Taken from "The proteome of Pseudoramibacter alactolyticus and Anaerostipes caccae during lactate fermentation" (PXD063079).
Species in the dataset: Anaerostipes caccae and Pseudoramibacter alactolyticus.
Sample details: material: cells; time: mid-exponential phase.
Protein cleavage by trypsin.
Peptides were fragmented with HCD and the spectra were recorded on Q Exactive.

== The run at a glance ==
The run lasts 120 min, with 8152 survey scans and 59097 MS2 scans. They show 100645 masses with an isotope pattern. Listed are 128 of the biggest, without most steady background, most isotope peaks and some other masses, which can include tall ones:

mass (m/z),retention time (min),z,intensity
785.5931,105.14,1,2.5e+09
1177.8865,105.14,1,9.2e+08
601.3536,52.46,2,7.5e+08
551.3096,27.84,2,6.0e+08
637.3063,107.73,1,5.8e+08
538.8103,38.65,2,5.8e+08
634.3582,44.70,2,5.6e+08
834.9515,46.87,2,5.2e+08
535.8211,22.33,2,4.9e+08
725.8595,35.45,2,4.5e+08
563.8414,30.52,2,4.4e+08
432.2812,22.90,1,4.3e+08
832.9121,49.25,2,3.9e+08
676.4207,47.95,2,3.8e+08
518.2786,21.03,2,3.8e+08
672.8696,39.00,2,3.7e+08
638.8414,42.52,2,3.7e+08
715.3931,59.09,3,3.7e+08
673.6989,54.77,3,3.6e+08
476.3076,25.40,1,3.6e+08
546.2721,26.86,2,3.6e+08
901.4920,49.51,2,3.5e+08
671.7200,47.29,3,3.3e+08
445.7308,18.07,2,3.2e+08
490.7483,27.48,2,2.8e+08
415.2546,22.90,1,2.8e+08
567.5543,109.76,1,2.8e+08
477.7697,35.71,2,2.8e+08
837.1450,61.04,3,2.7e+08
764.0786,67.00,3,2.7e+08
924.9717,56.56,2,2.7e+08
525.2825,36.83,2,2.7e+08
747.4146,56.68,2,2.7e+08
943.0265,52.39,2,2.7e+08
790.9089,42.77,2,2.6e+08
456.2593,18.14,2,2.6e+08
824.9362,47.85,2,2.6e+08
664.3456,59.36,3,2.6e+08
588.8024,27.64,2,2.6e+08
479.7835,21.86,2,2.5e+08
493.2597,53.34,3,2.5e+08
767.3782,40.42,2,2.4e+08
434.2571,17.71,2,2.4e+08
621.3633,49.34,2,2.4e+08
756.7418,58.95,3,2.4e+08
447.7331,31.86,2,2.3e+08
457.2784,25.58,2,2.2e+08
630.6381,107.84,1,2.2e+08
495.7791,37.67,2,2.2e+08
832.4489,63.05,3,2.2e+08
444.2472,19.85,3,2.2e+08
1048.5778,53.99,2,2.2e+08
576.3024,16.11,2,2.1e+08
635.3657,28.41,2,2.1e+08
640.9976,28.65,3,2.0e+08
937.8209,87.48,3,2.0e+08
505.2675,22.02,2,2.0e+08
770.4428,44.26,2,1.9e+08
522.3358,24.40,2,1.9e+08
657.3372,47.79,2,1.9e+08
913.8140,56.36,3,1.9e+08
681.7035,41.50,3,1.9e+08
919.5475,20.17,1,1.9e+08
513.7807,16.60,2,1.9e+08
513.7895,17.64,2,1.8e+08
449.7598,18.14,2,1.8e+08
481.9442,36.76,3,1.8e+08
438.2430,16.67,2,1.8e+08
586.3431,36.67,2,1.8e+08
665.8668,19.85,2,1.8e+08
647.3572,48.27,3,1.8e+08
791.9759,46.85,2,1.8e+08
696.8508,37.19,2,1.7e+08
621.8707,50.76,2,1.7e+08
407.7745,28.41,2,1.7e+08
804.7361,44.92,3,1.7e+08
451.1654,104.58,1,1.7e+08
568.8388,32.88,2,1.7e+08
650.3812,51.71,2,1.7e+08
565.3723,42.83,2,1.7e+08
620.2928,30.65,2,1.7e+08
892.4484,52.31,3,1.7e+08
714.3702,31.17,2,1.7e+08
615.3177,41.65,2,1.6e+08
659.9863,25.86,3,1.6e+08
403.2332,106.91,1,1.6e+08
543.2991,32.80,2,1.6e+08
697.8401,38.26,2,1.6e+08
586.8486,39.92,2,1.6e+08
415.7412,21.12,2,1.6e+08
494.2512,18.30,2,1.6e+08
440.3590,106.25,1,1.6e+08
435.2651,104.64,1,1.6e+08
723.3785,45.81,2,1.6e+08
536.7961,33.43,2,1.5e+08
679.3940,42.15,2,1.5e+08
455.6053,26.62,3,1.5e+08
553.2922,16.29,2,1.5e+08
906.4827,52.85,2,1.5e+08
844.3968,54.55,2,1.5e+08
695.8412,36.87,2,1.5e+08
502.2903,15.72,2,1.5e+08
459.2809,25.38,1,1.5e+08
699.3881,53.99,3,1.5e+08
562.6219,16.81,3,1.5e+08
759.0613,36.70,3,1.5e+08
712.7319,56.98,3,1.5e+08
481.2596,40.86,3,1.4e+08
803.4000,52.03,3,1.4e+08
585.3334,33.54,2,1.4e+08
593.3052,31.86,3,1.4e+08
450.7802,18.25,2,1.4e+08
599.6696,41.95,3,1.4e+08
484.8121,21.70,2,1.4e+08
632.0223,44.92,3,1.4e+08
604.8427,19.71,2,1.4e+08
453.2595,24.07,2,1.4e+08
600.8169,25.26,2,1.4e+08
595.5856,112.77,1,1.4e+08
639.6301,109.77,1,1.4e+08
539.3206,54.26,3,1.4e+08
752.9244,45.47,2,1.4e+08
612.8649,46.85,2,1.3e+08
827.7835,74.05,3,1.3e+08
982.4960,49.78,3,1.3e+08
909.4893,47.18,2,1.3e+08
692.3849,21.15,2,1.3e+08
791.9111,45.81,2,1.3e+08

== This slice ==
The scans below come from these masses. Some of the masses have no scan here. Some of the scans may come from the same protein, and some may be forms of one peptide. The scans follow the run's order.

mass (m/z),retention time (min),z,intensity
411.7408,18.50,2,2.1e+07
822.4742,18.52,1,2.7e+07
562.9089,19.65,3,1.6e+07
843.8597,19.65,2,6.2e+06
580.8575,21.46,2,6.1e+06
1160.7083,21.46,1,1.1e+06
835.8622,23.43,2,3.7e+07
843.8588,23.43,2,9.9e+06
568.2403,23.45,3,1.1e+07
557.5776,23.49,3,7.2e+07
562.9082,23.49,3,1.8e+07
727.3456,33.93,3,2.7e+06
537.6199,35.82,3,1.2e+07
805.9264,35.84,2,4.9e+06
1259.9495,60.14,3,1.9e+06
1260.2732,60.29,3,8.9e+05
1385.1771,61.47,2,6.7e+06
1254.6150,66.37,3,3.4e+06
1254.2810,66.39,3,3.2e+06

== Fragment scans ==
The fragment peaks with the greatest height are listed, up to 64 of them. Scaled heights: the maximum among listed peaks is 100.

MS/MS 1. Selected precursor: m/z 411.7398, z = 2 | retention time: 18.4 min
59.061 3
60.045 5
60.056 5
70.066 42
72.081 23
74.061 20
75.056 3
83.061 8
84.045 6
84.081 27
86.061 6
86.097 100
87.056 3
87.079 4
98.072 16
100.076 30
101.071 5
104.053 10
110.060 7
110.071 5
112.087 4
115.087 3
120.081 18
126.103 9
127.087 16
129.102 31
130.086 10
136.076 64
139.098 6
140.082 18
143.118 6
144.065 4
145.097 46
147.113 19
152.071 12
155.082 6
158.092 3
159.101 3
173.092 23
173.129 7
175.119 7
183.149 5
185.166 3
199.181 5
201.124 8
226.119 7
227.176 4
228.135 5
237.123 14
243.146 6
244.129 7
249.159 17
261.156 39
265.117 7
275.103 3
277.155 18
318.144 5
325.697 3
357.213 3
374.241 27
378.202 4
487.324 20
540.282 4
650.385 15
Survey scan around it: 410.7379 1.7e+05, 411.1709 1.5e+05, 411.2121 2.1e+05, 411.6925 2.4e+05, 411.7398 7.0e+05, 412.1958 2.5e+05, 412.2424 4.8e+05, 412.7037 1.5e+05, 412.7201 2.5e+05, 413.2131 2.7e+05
Putative IDs:
1. ATYLINK: very high
From: Pyruvate:ferredoxin oxidoreductase (nifJ, B0MBA7, Anaerostipes caccae)
Identified fragments: Imm-T (74.061) | Imm-K-17 (84.081) | Imm-L/I (86.097) | Imm-N (87.056) | y1-18 (129.102) | y1-17 (130.086) | Imm-Y (136.076) | a2 (145.097) | y1 (147.113) | b2-18 (155.082) | b2 (173.092) | int(LI-28) (199.181) | int(LI) (227.176) | int(IN) (228.135) | int(TY-28) (237.123) | y2-18 (243.146) | y2-17 (244.129) | int(YL-28) (249.159) | y2 (261.156) | int(TY) (265.117) | int(YL) (277.155) | b3-18 (318.144) | y5^2 (325.697) | y3-17 (357.213) | y3 (374.241) | int(TYL) (378.202) | y4 (487.324) | y5 (650.385)

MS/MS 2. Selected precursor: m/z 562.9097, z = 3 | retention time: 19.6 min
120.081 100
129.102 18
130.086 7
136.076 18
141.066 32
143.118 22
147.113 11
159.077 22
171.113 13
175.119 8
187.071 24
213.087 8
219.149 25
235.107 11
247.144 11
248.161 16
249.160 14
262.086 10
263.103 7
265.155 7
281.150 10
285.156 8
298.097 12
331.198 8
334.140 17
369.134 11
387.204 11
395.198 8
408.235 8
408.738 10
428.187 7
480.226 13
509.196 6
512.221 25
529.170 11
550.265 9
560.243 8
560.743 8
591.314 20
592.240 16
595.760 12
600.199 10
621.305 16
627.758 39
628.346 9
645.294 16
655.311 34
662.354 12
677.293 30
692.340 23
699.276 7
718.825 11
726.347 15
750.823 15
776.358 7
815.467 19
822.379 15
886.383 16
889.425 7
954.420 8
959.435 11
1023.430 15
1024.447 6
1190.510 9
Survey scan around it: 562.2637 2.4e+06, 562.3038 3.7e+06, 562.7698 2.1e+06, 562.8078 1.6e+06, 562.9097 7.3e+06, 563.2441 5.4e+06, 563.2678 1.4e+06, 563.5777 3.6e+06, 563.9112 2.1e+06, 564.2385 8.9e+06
Putative IDs:
1. ADFVAC(+57.02)HC(+57.02)APYM(+15.99)TK: very high
From: Pyruvate:ferredoxin oxidoreductase (nifJ, B0MBA7, Anaerostipes caccae)
Identified fragments: Imm-F (120.081) | y1-18 (129.102) | y1-17 (130.086) | Imm-Y (136.076) | y1 (147.113) | a2 (159.077) | b2 (187.071) | int(FV-28) (219.149) | int(DF-28) (235.107) | int(FV) (247.144) | y2 (248.161) | int(DF) (263.103) | int(C(+57.02)H) (298.097) | y3-64 (331.198) | b3 (334.140) | int(AC(+57.02)H) (369.134) | y3 (395.198) | y8-64^2 (480.226) | y8^2 (512.221) | int(AC(+57.02)HC(+57.02)) (529.170) | y9-64^2 (560.243) | y9-64^2 isotope (560.743) | y5-64 (591.314) | y9^2 (592.240) | y10-64^2 (595.760) | y10^2 (627.758) | y11-64^2 (645.294) | y5 (655.311) | y6-64 (662.354) | y11^2 (677.293) | y12-64^2 (718.825) | y6 (726.347) | y12^2 (750.823) | y7-64 (822.379) | y7 (886.383) | y8 (1023.430) | y10-64 (1190.510)
Probable second peptide in the scan: AVNM(+15.99)AADM(+15.99)IR, 2+, precursor 562.27. Ions: b2 (171.113) | y1 (175.119) | b3 (285.156) | y4 (550.265) | y5 (621.305) | y6 (692.340)

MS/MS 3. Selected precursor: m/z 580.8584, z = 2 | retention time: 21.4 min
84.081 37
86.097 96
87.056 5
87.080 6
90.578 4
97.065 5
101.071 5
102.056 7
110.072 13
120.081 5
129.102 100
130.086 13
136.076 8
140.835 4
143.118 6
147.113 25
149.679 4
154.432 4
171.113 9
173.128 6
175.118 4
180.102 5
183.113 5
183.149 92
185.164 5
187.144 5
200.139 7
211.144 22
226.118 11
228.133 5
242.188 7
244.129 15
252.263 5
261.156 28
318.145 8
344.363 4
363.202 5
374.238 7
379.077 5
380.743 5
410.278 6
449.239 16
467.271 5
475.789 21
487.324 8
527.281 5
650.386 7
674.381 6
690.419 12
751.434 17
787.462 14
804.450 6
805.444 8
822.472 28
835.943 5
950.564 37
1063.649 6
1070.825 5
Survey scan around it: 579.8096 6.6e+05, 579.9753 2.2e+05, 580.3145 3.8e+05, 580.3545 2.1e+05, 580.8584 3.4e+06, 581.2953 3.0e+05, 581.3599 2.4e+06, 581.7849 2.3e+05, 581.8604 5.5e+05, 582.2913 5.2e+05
Relative to scan 1, the neutral mass is about 338.24 Da heavier. Shared peaks include that scan's y1, y2, y3, y4 and y5.
Putative IDs:
1. PIKATYLINK: very high
From: Pyruvate:ferredoxin oxidoreductase (nifJ, B0MBA7, Anaerostipes caccae)
Identified fragments: Imm-K-17 (84.081) | Imm-L/I (86.097) | Imm-N (87.056) | y1-18 (129.102) | y1-17 (130.086) | Imm-Y (136.076) | y1 (147.113) | a2 (183.149) | int(KA) (200.139) | b2 (211.144) | int(IN) (228.133) | int(IK) (242.188) | y2-17 (244.129) | y2 (261.156) | y3 (374.238) | b4 (410.278) | int(ATYL) (449.239) | y8-17^2 (467.271) | y8^2 (475.789) | y4 (487.324) | y5 (650.386) | b6 (674.381) | y6 (751.434) | b7 (787.462) | y7-18 (804.450) | y7-17 (805.444) | y7 (822.472) | y8 (950.564) | y9 (1063.649)

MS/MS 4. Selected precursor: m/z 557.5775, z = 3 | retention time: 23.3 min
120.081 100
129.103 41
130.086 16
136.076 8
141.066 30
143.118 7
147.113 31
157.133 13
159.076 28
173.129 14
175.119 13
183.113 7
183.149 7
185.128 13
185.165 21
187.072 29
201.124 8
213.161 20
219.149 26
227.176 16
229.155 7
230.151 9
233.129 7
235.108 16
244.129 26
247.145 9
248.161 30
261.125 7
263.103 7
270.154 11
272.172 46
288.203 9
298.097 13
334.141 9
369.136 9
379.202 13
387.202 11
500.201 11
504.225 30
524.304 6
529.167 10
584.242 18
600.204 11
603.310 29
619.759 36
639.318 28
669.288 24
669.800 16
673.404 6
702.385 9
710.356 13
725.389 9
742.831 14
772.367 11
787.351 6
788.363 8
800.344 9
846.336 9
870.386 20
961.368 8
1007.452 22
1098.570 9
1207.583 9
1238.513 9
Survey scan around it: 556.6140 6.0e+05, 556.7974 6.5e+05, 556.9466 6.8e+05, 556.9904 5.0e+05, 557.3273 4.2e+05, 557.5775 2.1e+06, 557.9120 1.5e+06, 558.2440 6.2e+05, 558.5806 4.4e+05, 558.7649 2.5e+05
Relative to scan 2, this peptide measures about 16.00 Da lighter. The peaks in common include scan 2's b2, b3, y1 and y2. Moved by the same mass: that scan's y3 to 379.202, y5 to 639.318, y6 to 710.356, y7 to 870.386, y8 to 1007.452.
Putative IDs:
1. ADFVAC(+57.02)HC(+57.02)APYMTK: very high
From: Pyruvate:ferredoxin oxidoreductase (nifJ, B0MBA7, Anaerostipes caccae)
Identified fragments: Imm-F (120.081) | y1-18 (129.103) | y1-17 (130.086) | Imm-Y (136.076) | y1 (147.113) | a2 (159.076) | b2 (187.072) | int(FV-28) (219.149) | y2-18 (230.151) | int(PY-28) (233.129) | int(DF-28) (235.108) | int(FV) (247.145) | y2 (248.161) | int(PY) (261.125) | int(DF) (263.103) | int(C(+57.02)H) (298.097) | b3 (334.141) | int(AC(+57.02)H) (369.136) | y3 (379.202) | y8^2 (504.225) | int(AC(+57.02)HC(+57.02)) (529.167) | y9^2 (584.242) | y10^2 (619.759) | y5 (639.318) | y11^2 (669.288) | y6 (710.356) | y12^2 (742.831) | y13^2 (800.344) | y7 (870.386) | b8 (961.368) | y8 (1007.452) | y10 (1238.513)

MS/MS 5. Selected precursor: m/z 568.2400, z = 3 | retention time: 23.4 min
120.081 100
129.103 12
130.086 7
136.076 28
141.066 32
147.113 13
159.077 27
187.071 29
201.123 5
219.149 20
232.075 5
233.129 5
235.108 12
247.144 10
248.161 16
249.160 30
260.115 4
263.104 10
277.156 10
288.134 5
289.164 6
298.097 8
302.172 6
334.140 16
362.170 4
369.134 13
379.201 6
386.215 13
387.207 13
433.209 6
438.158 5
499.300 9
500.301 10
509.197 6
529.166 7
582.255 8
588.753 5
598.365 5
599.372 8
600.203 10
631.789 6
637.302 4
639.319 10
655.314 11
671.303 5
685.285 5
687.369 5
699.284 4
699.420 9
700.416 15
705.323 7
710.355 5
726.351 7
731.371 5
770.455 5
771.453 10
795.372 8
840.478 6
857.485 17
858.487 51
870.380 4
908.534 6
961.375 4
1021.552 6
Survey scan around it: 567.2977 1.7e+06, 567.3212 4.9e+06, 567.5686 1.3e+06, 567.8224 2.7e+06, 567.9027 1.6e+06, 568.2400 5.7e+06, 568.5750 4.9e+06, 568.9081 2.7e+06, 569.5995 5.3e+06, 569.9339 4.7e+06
Putative IDs:
1. ADFVAC(+57.02)H(+15.99)C(+57.02)AP(+15.99)YMTK: low
2. ADFVAC(+57.02)H(+15.99)C(+57.02)APYM(+15.99)TK: very low
Too few site-determining ions to place the modification firmly.
From: Pyruvate:ferredoxin oxidoreductase (nifJ, B0MBA7, Anaerostipes caccae), if the peptide is right
Identified fragments under the best match: Imm-F (120.081) | y1-18 (129.103) | y1-17 (130.086) | Imm-Y (136.076) | y1 (147.113) | a2 (159.077) | b2 (187.071) | y2 (248.161) | b3 (334.140) | y3-17 (362.170) | y3 (379.201) | b4 (433.209) | y5-18 (637.302) | y5 (655.314) | y11^2 (685.285) | y6 (726.351)

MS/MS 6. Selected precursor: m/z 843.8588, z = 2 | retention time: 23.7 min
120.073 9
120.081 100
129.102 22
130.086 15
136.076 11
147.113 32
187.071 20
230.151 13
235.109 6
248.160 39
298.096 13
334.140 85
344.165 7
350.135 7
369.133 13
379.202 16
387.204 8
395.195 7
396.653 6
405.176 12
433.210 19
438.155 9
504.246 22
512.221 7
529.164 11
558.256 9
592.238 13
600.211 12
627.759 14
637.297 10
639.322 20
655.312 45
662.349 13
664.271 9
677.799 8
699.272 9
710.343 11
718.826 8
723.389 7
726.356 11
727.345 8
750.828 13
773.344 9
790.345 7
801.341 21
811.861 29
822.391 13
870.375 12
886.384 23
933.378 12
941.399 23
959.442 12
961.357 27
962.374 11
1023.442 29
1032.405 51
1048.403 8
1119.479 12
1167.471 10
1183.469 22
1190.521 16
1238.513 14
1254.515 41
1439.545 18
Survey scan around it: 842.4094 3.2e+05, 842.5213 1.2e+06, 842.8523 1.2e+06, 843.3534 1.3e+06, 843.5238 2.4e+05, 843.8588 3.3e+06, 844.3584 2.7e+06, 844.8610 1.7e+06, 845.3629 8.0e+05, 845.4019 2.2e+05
The same neutral mass as scan 2, at another charge, but 4 min later. The peaks in common include that scan's y5, y6, y7, y8, y8^2, y9^2, y10^2 and y12^2.
Putative IDs:
1. ADFVAC(+57.02)HC(+57.02)APYM(+15.99)TK: very high
From: Pyruvate:ferredoxin oxidoreductase (nifJ, B0MBA7, Anaerostipes caccae)
Identified fragments: Imm-F (120.081) | y1-18 (129.102) | y1-17 (130.086) | Imm-Y (136.076) | y1 (147.113) | b2 (187.071) | y2-18 (230.151) | y2 (248.160) | int(C(+57.02)H) (298.096) | b3 (334.140) | int(AC(+57.02)H) (369.133) | y3 (395.195) | b4 (433.210) | b5 (504.246) | y8^2 (512.221) | int(AC(+57.02)HC(+57.02)) (529.164) | y4 (558.256) | y9^2 (592.238) | y10^2 (627.759) | y5-18 (637.297) | y5 (655.312) | y6-64 (662.349) | b6 (664.271) | y12-64^2 (718.826) | y6 (726.356) | y12^2 (750.828) | a7 (773.344) | b7 (801.341) | precursor-64^2 (811.861) | y7 (886.384) | y8-64 (959.442) | b8 (961.357) | y8 (1023.442) | b9 (1032.405) | y9-64 (1119.479) | y9 (1183.469) | y10 (1254.515) | b12 (1439.545)

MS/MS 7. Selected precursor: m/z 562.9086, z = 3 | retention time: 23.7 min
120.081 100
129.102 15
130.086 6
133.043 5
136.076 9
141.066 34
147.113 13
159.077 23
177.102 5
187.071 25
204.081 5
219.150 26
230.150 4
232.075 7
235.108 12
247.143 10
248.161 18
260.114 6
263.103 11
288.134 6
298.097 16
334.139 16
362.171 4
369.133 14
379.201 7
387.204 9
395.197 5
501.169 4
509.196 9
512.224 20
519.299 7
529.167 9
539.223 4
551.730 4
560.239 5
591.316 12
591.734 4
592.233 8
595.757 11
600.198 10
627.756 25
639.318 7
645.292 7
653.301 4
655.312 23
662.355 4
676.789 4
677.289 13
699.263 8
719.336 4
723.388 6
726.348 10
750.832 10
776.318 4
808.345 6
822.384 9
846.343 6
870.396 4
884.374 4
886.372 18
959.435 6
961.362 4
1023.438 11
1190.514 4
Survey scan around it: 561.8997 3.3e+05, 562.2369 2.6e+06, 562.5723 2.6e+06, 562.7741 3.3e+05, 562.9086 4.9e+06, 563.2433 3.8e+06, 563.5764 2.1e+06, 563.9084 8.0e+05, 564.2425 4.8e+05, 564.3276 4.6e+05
The same neutral mass as scan 6, at another charge and at about the same time. Recurring here: scan 6's y5, y6, y7, y8, y8^2, y9^2, y10^2 and y12^2.
Putative IDs:
1. ADFVAC(+57.02)HC(+57.02)APYM(+15.99)TK: very high
From: Pyruvate:ferredoxin oxidoreductase (nifJ, B0MBA7, Anaerostipes caccae)
Identified fragments: Imm-F (120.081) | y1-18 (129.102) | y1-17 (130.086) | Imm-C(cam) (133.043) | Imm-Y (136.076) | y1 (147.113) | a2 (159.077) | b2 (187.071) | int(AC(+57.02)-28) (204.081) | int(FV-28) (219.150) | y2-18 (230.150) | int(AC(+57.02)) (232.075) | int(DF-28) (235.108) | int(FV) (247.143) | y2 (248.161) | int(DF) (263.103) | int(C(+57.02)H) (298.097) | b3 (334.139) | int(DFV) (362.171) | int(AC(+57.02)H) (369.133) | y3 (395.197) | y8^2 (512.224) | int(AC(+57.02)HC(+57.02)) (529.167) | y9-64^2 (560.239) | y5-64 (591.316) | y9^2 (592.233) | y10-64^2 (595.757) | y10^2 (627.756) | y11-64^2 (645.292) | y5 (655.312) | y6-64 (662.355) | y11^2 (677.289) | y6 (726.348) | y12^2 (750.832) | y13^2 (808.345) | y7-64 (822.384) | y7 (886.372) | y8-64 (959.435) | b8 (961.362) | y8 (1023.438) | y10-64 (1190.514)

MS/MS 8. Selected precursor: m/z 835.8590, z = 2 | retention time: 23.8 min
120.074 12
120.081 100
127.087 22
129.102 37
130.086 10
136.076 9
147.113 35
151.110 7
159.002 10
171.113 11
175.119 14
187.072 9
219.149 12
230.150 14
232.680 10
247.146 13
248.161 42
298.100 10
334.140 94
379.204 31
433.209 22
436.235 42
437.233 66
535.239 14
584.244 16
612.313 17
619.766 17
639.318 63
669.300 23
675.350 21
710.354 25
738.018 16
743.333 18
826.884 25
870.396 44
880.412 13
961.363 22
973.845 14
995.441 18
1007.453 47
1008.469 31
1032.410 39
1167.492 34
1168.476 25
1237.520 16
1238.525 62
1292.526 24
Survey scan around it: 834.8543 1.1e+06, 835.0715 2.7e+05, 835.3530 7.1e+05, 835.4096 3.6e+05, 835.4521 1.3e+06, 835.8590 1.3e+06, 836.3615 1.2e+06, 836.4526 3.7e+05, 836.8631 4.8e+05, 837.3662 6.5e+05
The same neutral mass as scan 4, at another charge. Shared peaks include scan 4's y5, y6, y7, y8, y9^2, y10, y10^2 and y11^2.
Putative IDs:
1. ADFVAC(+57.02)HC(+57.02)APYMTK: very high
From: Pyruvate:ferredoxin oxidoreductase (nifJ, B0MBA7, Anaerostipes caccae)
Identified fragments: Imm-F (120.081) | y1-18 (129.102) | y1-17 (130.086) | Imm-Y (136.076) | y1 (147.113) | int(VA) (171.113) | b2 (187.072) | int(FV-28) (219.149) | y2-18 (230.150) | int(FV) (247.146) | y2 (248.161) | int(C(+57.02)H) (298.100) | b3 (334.140) | y3 (379.204) | b4 (433.209) | y9^2 (584.244) | y10^2 (619.766) | y5 (639.318) | y11^2 (669.300) | y6 (710.354) | y7 (870.396) | b8 (961.363) | y8 (1007.453) | b9 (1032.410) | y9 (1167.492) | y10 (1238.525) | b11 (1292.526)

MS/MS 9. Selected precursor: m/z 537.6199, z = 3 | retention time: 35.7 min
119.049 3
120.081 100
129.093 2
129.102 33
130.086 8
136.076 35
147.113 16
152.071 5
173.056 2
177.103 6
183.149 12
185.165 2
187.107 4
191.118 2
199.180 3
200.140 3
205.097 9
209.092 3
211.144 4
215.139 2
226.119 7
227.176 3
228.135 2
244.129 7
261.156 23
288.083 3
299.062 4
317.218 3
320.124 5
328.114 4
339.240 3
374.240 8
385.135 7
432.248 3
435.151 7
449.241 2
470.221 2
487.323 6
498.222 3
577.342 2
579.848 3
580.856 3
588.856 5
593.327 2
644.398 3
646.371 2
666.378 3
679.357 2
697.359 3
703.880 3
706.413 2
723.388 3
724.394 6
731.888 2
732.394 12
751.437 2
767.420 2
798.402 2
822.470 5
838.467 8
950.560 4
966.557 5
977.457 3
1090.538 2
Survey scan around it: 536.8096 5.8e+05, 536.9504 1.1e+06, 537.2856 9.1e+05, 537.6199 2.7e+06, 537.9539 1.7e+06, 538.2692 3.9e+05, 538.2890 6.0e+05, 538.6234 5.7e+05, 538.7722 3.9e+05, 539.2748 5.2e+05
Against scan 3, this peptide measures about 450.14 Da heavier. Shared peaks include scan 3's y1, y2, y3, y4, y6, y7 and y8.
Putative IDs:
1. FGDDP(+15.99)IKATYLINK: moderate
From: Pyruvate:ferredoxin oxidoreductase (nifJ, B0MBA7, Anaerostipes caccae), if the peptide is right
Identified fragments: Imm-F (120.081) | y1-18 (129.102) | y1-17 (130.086) | Imm-Y (136.076) | y1 (147.113) | int(GD) (173.056) | a2 (177.103) | int(LI-28) (199.180) | int(KA) (200.140) | b2 (205.097) | int(LI) (227.176) | int(IN) (228.135) | y2-17 (244.129) | y2 (261.156) | int(GDD) (288.083) | b3 (320.124) | y3 (374.240) | b4 (435.151) | int(ATYL) (449.241) | y4 (487.323) | y10-18^2 (579.848) | y10^2 (588.856) | y11^2 (646.371) | y12^2 (703.880) | y13-18^2 (723.388) | y13^2 (732.394) | y6 (751.437) | y7 (822.470) | y8 (950.560)

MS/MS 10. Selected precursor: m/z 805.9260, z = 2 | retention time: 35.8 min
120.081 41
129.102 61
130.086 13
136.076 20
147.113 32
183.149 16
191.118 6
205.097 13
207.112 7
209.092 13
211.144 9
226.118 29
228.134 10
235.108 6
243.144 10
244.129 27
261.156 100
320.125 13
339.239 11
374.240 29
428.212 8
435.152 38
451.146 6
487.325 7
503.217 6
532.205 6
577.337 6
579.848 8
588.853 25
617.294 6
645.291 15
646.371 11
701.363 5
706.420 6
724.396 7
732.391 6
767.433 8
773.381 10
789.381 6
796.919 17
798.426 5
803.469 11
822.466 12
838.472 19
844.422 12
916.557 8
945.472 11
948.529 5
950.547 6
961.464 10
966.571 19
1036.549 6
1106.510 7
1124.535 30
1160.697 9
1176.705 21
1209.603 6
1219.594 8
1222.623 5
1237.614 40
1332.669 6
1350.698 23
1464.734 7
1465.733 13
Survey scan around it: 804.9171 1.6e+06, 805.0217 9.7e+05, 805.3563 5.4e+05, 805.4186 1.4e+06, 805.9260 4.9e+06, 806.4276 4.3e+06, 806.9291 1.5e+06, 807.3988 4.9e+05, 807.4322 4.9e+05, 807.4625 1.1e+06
Putative IDs: none found

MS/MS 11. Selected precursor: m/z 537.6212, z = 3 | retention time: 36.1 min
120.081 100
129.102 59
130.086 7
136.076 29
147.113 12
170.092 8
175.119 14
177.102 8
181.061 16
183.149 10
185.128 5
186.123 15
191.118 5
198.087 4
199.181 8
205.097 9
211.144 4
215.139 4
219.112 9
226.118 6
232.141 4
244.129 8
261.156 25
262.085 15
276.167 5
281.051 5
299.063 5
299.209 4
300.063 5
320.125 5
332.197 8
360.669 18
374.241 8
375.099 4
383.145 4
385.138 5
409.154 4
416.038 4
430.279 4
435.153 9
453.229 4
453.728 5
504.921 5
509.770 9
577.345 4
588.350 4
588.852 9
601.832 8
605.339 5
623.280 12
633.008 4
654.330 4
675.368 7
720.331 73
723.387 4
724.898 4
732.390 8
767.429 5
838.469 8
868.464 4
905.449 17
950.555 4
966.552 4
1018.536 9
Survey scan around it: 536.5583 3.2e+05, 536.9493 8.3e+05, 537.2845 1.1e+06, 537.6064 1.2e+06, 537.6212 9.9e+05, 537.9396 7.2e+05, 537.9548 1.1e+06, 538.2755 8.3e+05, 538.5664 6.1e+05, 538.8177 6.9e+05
Putative IDs: none found

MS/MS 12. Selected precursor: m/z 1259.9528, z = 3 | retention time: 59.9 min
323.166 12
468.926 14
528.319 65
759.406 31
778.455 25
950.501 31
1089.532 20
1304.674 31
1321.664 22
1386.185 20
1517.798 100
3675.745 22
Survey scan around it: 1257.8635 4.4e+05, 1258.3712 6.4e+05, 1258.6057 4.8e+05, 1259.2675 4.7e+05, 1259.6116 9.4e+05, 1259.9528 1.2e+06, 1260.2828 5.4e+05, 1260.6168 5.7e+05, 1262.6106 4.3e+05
Putative IDs:
1. YNM(+15.99)VQDLKDGGTFLLNC(+57.02)SWPVEEIGDHLPGQVK with an M+2 precursor: low
From: Pyruvate:ferredoxin oxidoreductase (nifJ, B0MBA7, Anaerostipes caccae), if the peptide is right
Identified fragments: y5 (528.319) | y14^2 (759.406) | y7 (778.455) | y9 (950.501) | y19^2 (1089.532) | y12 (1321.664) | y14 (1517.798)

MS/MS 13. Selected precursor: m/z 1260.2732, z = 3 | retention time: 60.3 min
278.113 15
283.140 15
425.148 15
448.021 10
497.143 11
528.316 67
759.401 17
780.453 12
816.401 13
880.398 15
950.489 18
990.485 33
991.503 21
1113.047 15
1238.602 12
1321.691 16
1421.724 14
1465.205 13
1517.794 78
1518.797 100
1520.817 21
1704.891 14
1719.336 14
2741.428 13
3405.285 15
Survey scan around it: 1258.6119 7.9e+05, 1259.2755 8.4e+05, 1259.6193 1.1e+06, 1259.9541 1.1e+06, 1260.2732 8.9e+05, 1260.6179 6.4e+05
Putative IDs:
1. YNM(+15.99)VQDLKDGGTFLLN(+0.98)C(+57.02)SWPVEEIGDHLPGQVK with an M+2 precursor: low
2. YNM(+15.99)VQDLKDGGTFLLNC(+57.02)SWPVEEIGDHLPGQVK with an M+3 precursor: very low
The 1 Da shift has two readings: isotope or deamidation.
From: Pyruvate:ferredoxin oxidoreductase (nifJ, B0MBA7, Anaerostipes caccae), if the peptide is right
Identified fragments under the best match: b2 (278.113) | int(PGQ) (283.140) | b3 (425.148) | y5 (528.316) | y14^2 (759.401) | b7 (880.398) | y12 (1321.691) | y14 (1517.794) | y14 isotope (1518.797)

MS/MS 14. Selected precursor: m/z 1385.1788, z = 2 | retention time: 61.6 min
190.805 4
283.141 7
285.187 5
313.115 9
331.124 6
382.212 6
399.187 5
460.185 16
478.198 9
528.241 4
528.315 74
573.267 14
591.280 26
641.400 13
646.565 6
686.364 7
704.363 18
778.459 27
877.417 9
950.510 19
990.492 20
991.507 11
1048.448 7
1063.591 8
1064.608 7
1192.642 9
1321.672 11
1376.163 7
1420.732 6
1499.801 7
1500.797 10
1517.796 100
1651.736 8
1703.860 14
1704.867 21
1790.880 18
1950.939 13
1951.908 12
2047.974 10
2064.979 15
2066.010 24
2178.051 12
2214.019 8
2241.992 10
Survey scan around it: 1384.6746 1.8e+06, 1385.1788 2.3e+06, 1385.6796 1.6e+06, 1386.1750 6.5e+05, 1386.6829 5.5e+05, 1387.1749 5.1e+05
Putative IDs:
1. DGGTFLLNC(+57.02)SWPVEEIGDHLPGQVK with an M+1 precursor: very high
From: Pyruvate:ferredoxin oxidoreductase (nifJ, B0MBA7, Anaerostipes caccae)
Identified fragments: int(PGQ) (283.141) | b4-18 (313.115) | b4 (331.124) | int(PGQV) (382.212) | b5-18 (460.185) | b5 (478.198) | y5 (528.315) | b6-18 (573.267) | b6 (591.280) | y6 (641.400) | b7-18 (686.364) | b7 (704.363) | y7 (778.459) | y9 (950.510) | b10-17 (1048.448) | y10 (1063.591) | y11 (1192.642) | y12 (1321.672) | precursor-17^2 (1376.163) | y13 (1420.732) | y14-18 (1499.801) | y14-17 (1500.797) | y14 (1517.796) | y15 (1703.860) | y15 isotope (1704.867) | y16 (1790.880) | y17 (1950.939) | y18-17 (2047.974) | y18 (2064.979) | y19 (2178.051)

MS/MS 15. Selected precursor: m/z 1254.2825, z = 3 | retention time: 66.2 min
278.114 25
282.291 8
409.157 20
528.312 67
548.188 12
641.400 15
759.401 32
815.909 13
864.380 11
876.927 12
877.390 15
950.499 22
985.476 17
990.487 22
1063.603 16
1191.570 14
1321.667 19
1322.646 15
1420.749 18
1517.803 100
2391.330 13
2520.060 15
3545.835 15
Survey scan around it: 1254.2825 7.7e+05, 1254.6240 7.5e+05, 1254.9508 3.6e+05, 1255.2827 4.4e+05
Putative IDs:
1. YNMVQDLKDGGTFLLNC(+57.02)SWPVEEIGDHLPGQVK with an M+1 precursor: high
From: Pyruvate:ferredoxin oxidoreductase (nifJ, B0MBA7, Anaerostipes caccae)
Identified fragments: b2 (278.114) | b3 (409.157) | y5 (528.312) | y6 (641.400) | y14^2 (759.401) | b7 (864.380) | y9 (950.499) | b17^2 (985.476) | y10 (1063.603) | y12 (1321.667) | y13 (1420.749) | y14 (1517.803)

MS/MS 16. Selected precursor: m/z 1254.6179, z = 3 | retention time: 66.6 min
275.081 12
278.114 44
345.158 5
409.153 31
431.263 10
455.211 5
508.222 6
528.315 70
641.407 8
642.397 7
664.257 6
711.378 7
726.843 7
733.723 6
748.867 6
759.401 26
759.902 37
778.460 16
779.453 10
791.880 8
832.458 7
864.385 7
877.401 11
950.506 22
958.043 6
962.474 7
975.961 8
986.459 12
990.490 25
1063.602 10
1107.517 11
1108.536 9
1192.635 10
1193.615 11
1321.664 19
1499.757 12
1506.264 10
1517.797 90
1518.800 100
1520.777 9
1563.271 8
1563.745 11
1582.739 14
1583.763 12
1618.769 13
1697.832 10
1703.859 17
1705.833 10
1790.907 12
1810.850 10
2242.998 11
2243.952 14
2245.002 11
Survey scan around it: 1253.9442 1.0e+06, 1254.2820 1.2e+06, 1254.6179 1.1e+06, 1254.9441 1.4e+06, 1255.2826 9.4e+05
Putative IDs:
1. YNMVQDLKDGGTFLLNC(+57.02)SWPVEEIGDHLPGQVK with an M+2 precursor: high
2. YNMVQDLKDGGTFLLN(+0.98)C(+57.02)SWPVEEIGDHLPGQVK with an M+1 precursor: very low
The 1 Da shift has two readings: isotope or deamidation.
From: Pyruvate:ferredoxin oxidoreductase (nifJ, B0MBA7, Anaerostipes caccae)
Identified fragments under the best match: int(NC(+57.02)) (275.081) | b2 (278.114) | int(NMV) (345.158) | b3 (409.153) | y4 (431.263) | int(PVEE) (455.211) | b4 (508.222) | y5 (528.315) | y6 (641.407) | y14^2 (759.401) | y14^2 isotope (759.902) | y7 (778.460) | b14^2 (791.880) | b7 (864.385) | y9 (950.506) | y17^2 (975.961) | y10 (1063.602) | b9 (1107.517) | y11 (1192.635) | y12 (1321.664) | y14-18 (1499.757) | y14 (1517.797) | y14 isotope (1518.800) | b14 (1582.739) | y15 (1703.859) | y16 (1790.907) | b19 (2242.998)

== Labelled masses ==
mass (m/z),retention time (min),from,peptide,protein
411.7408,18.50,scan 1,ATYLINK,nifJ
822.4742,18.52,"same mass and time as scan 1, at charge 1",ATYLINK,nifJ
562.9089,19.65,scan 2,ADFVAC(+57.02)HC(+57.02)APYM(+15.99)TK,nifJ
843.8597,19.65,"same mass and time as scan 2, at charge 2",ADFVAC(+57.02)HC(+57.02)APYM(+15.99)TK,nifJ
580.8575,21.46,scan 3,PIKATYLINK,nifJ
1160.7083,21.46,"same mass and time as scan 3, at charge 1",PIKATYLINK,nifJ
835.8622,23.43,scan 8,ADFVAC(+57.02)HC(+57.02)APYMTK,nifJ
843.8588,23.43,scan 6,ADFVAC(+57.02)HC(+57.02)APYM(+15.99)TK,nifJ
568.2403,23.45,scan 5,ADFVAC(+57.02)H(+15.99)C(+57.02)AP(+15.99)YMTK (only a guess),"nifJ, if the peptide is right"
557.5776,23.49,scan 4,ADFVAC(+57.02)HC(+57.02)APYMTK,nifJ
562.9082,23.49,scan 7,ADFVAC(+57.02)HC(+57.02)APYM(+15.99)TK,nifJ
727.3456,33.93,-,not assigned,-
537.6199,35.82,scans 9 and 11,FGDDP(+15.99)IKATYLINK (uncertain),"nifJ, if the peptide is right"
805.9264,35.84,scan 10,not assigned,-
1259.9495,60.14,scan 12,YNM(+15.99)VQDLKDGGTFLLNC(+57.02)SWPVEEIGDHLPGQVK with an M+2 precursor (uncertain),"nifJ, if the peptide is right"
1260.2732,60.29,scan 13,YNM(+15.99)VQDLKDGGTFLLN(+0.98)C(+57.02)SWPVEEIGDHLPGQVK with an M+2 precursor (only a guess),"nifJ, if the peptide is right"
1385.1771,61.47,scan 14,DGGTFLLNC(+57.02)SWPVEEIGDHLPGQVK with an M+1 precursor,nifJ
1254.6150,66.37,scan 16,YNMVQDLKDGGTFLLNC(+57.02)SWPVEEIGDHLPGQVK with an M+2 precursor,nifJ
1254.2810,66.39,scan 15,YNMVQDLKDGGTFLLNC(+57.02)SWPVEEIGDHLPGQVK with an M+1 precursor,nifJ

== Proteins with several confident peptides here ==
- Scans 1, 2, 3, 4, 6, 7, 8, 14, 15 and 16: 5 peptides of Pyruvate:ferredoxin oxidoreductase (nifJ, B0MBA7, Anaerostipes caccae). These scans cover residues 470-526 of its 1174 residues. Scans 5, 9, 12 and 13 may belong here too.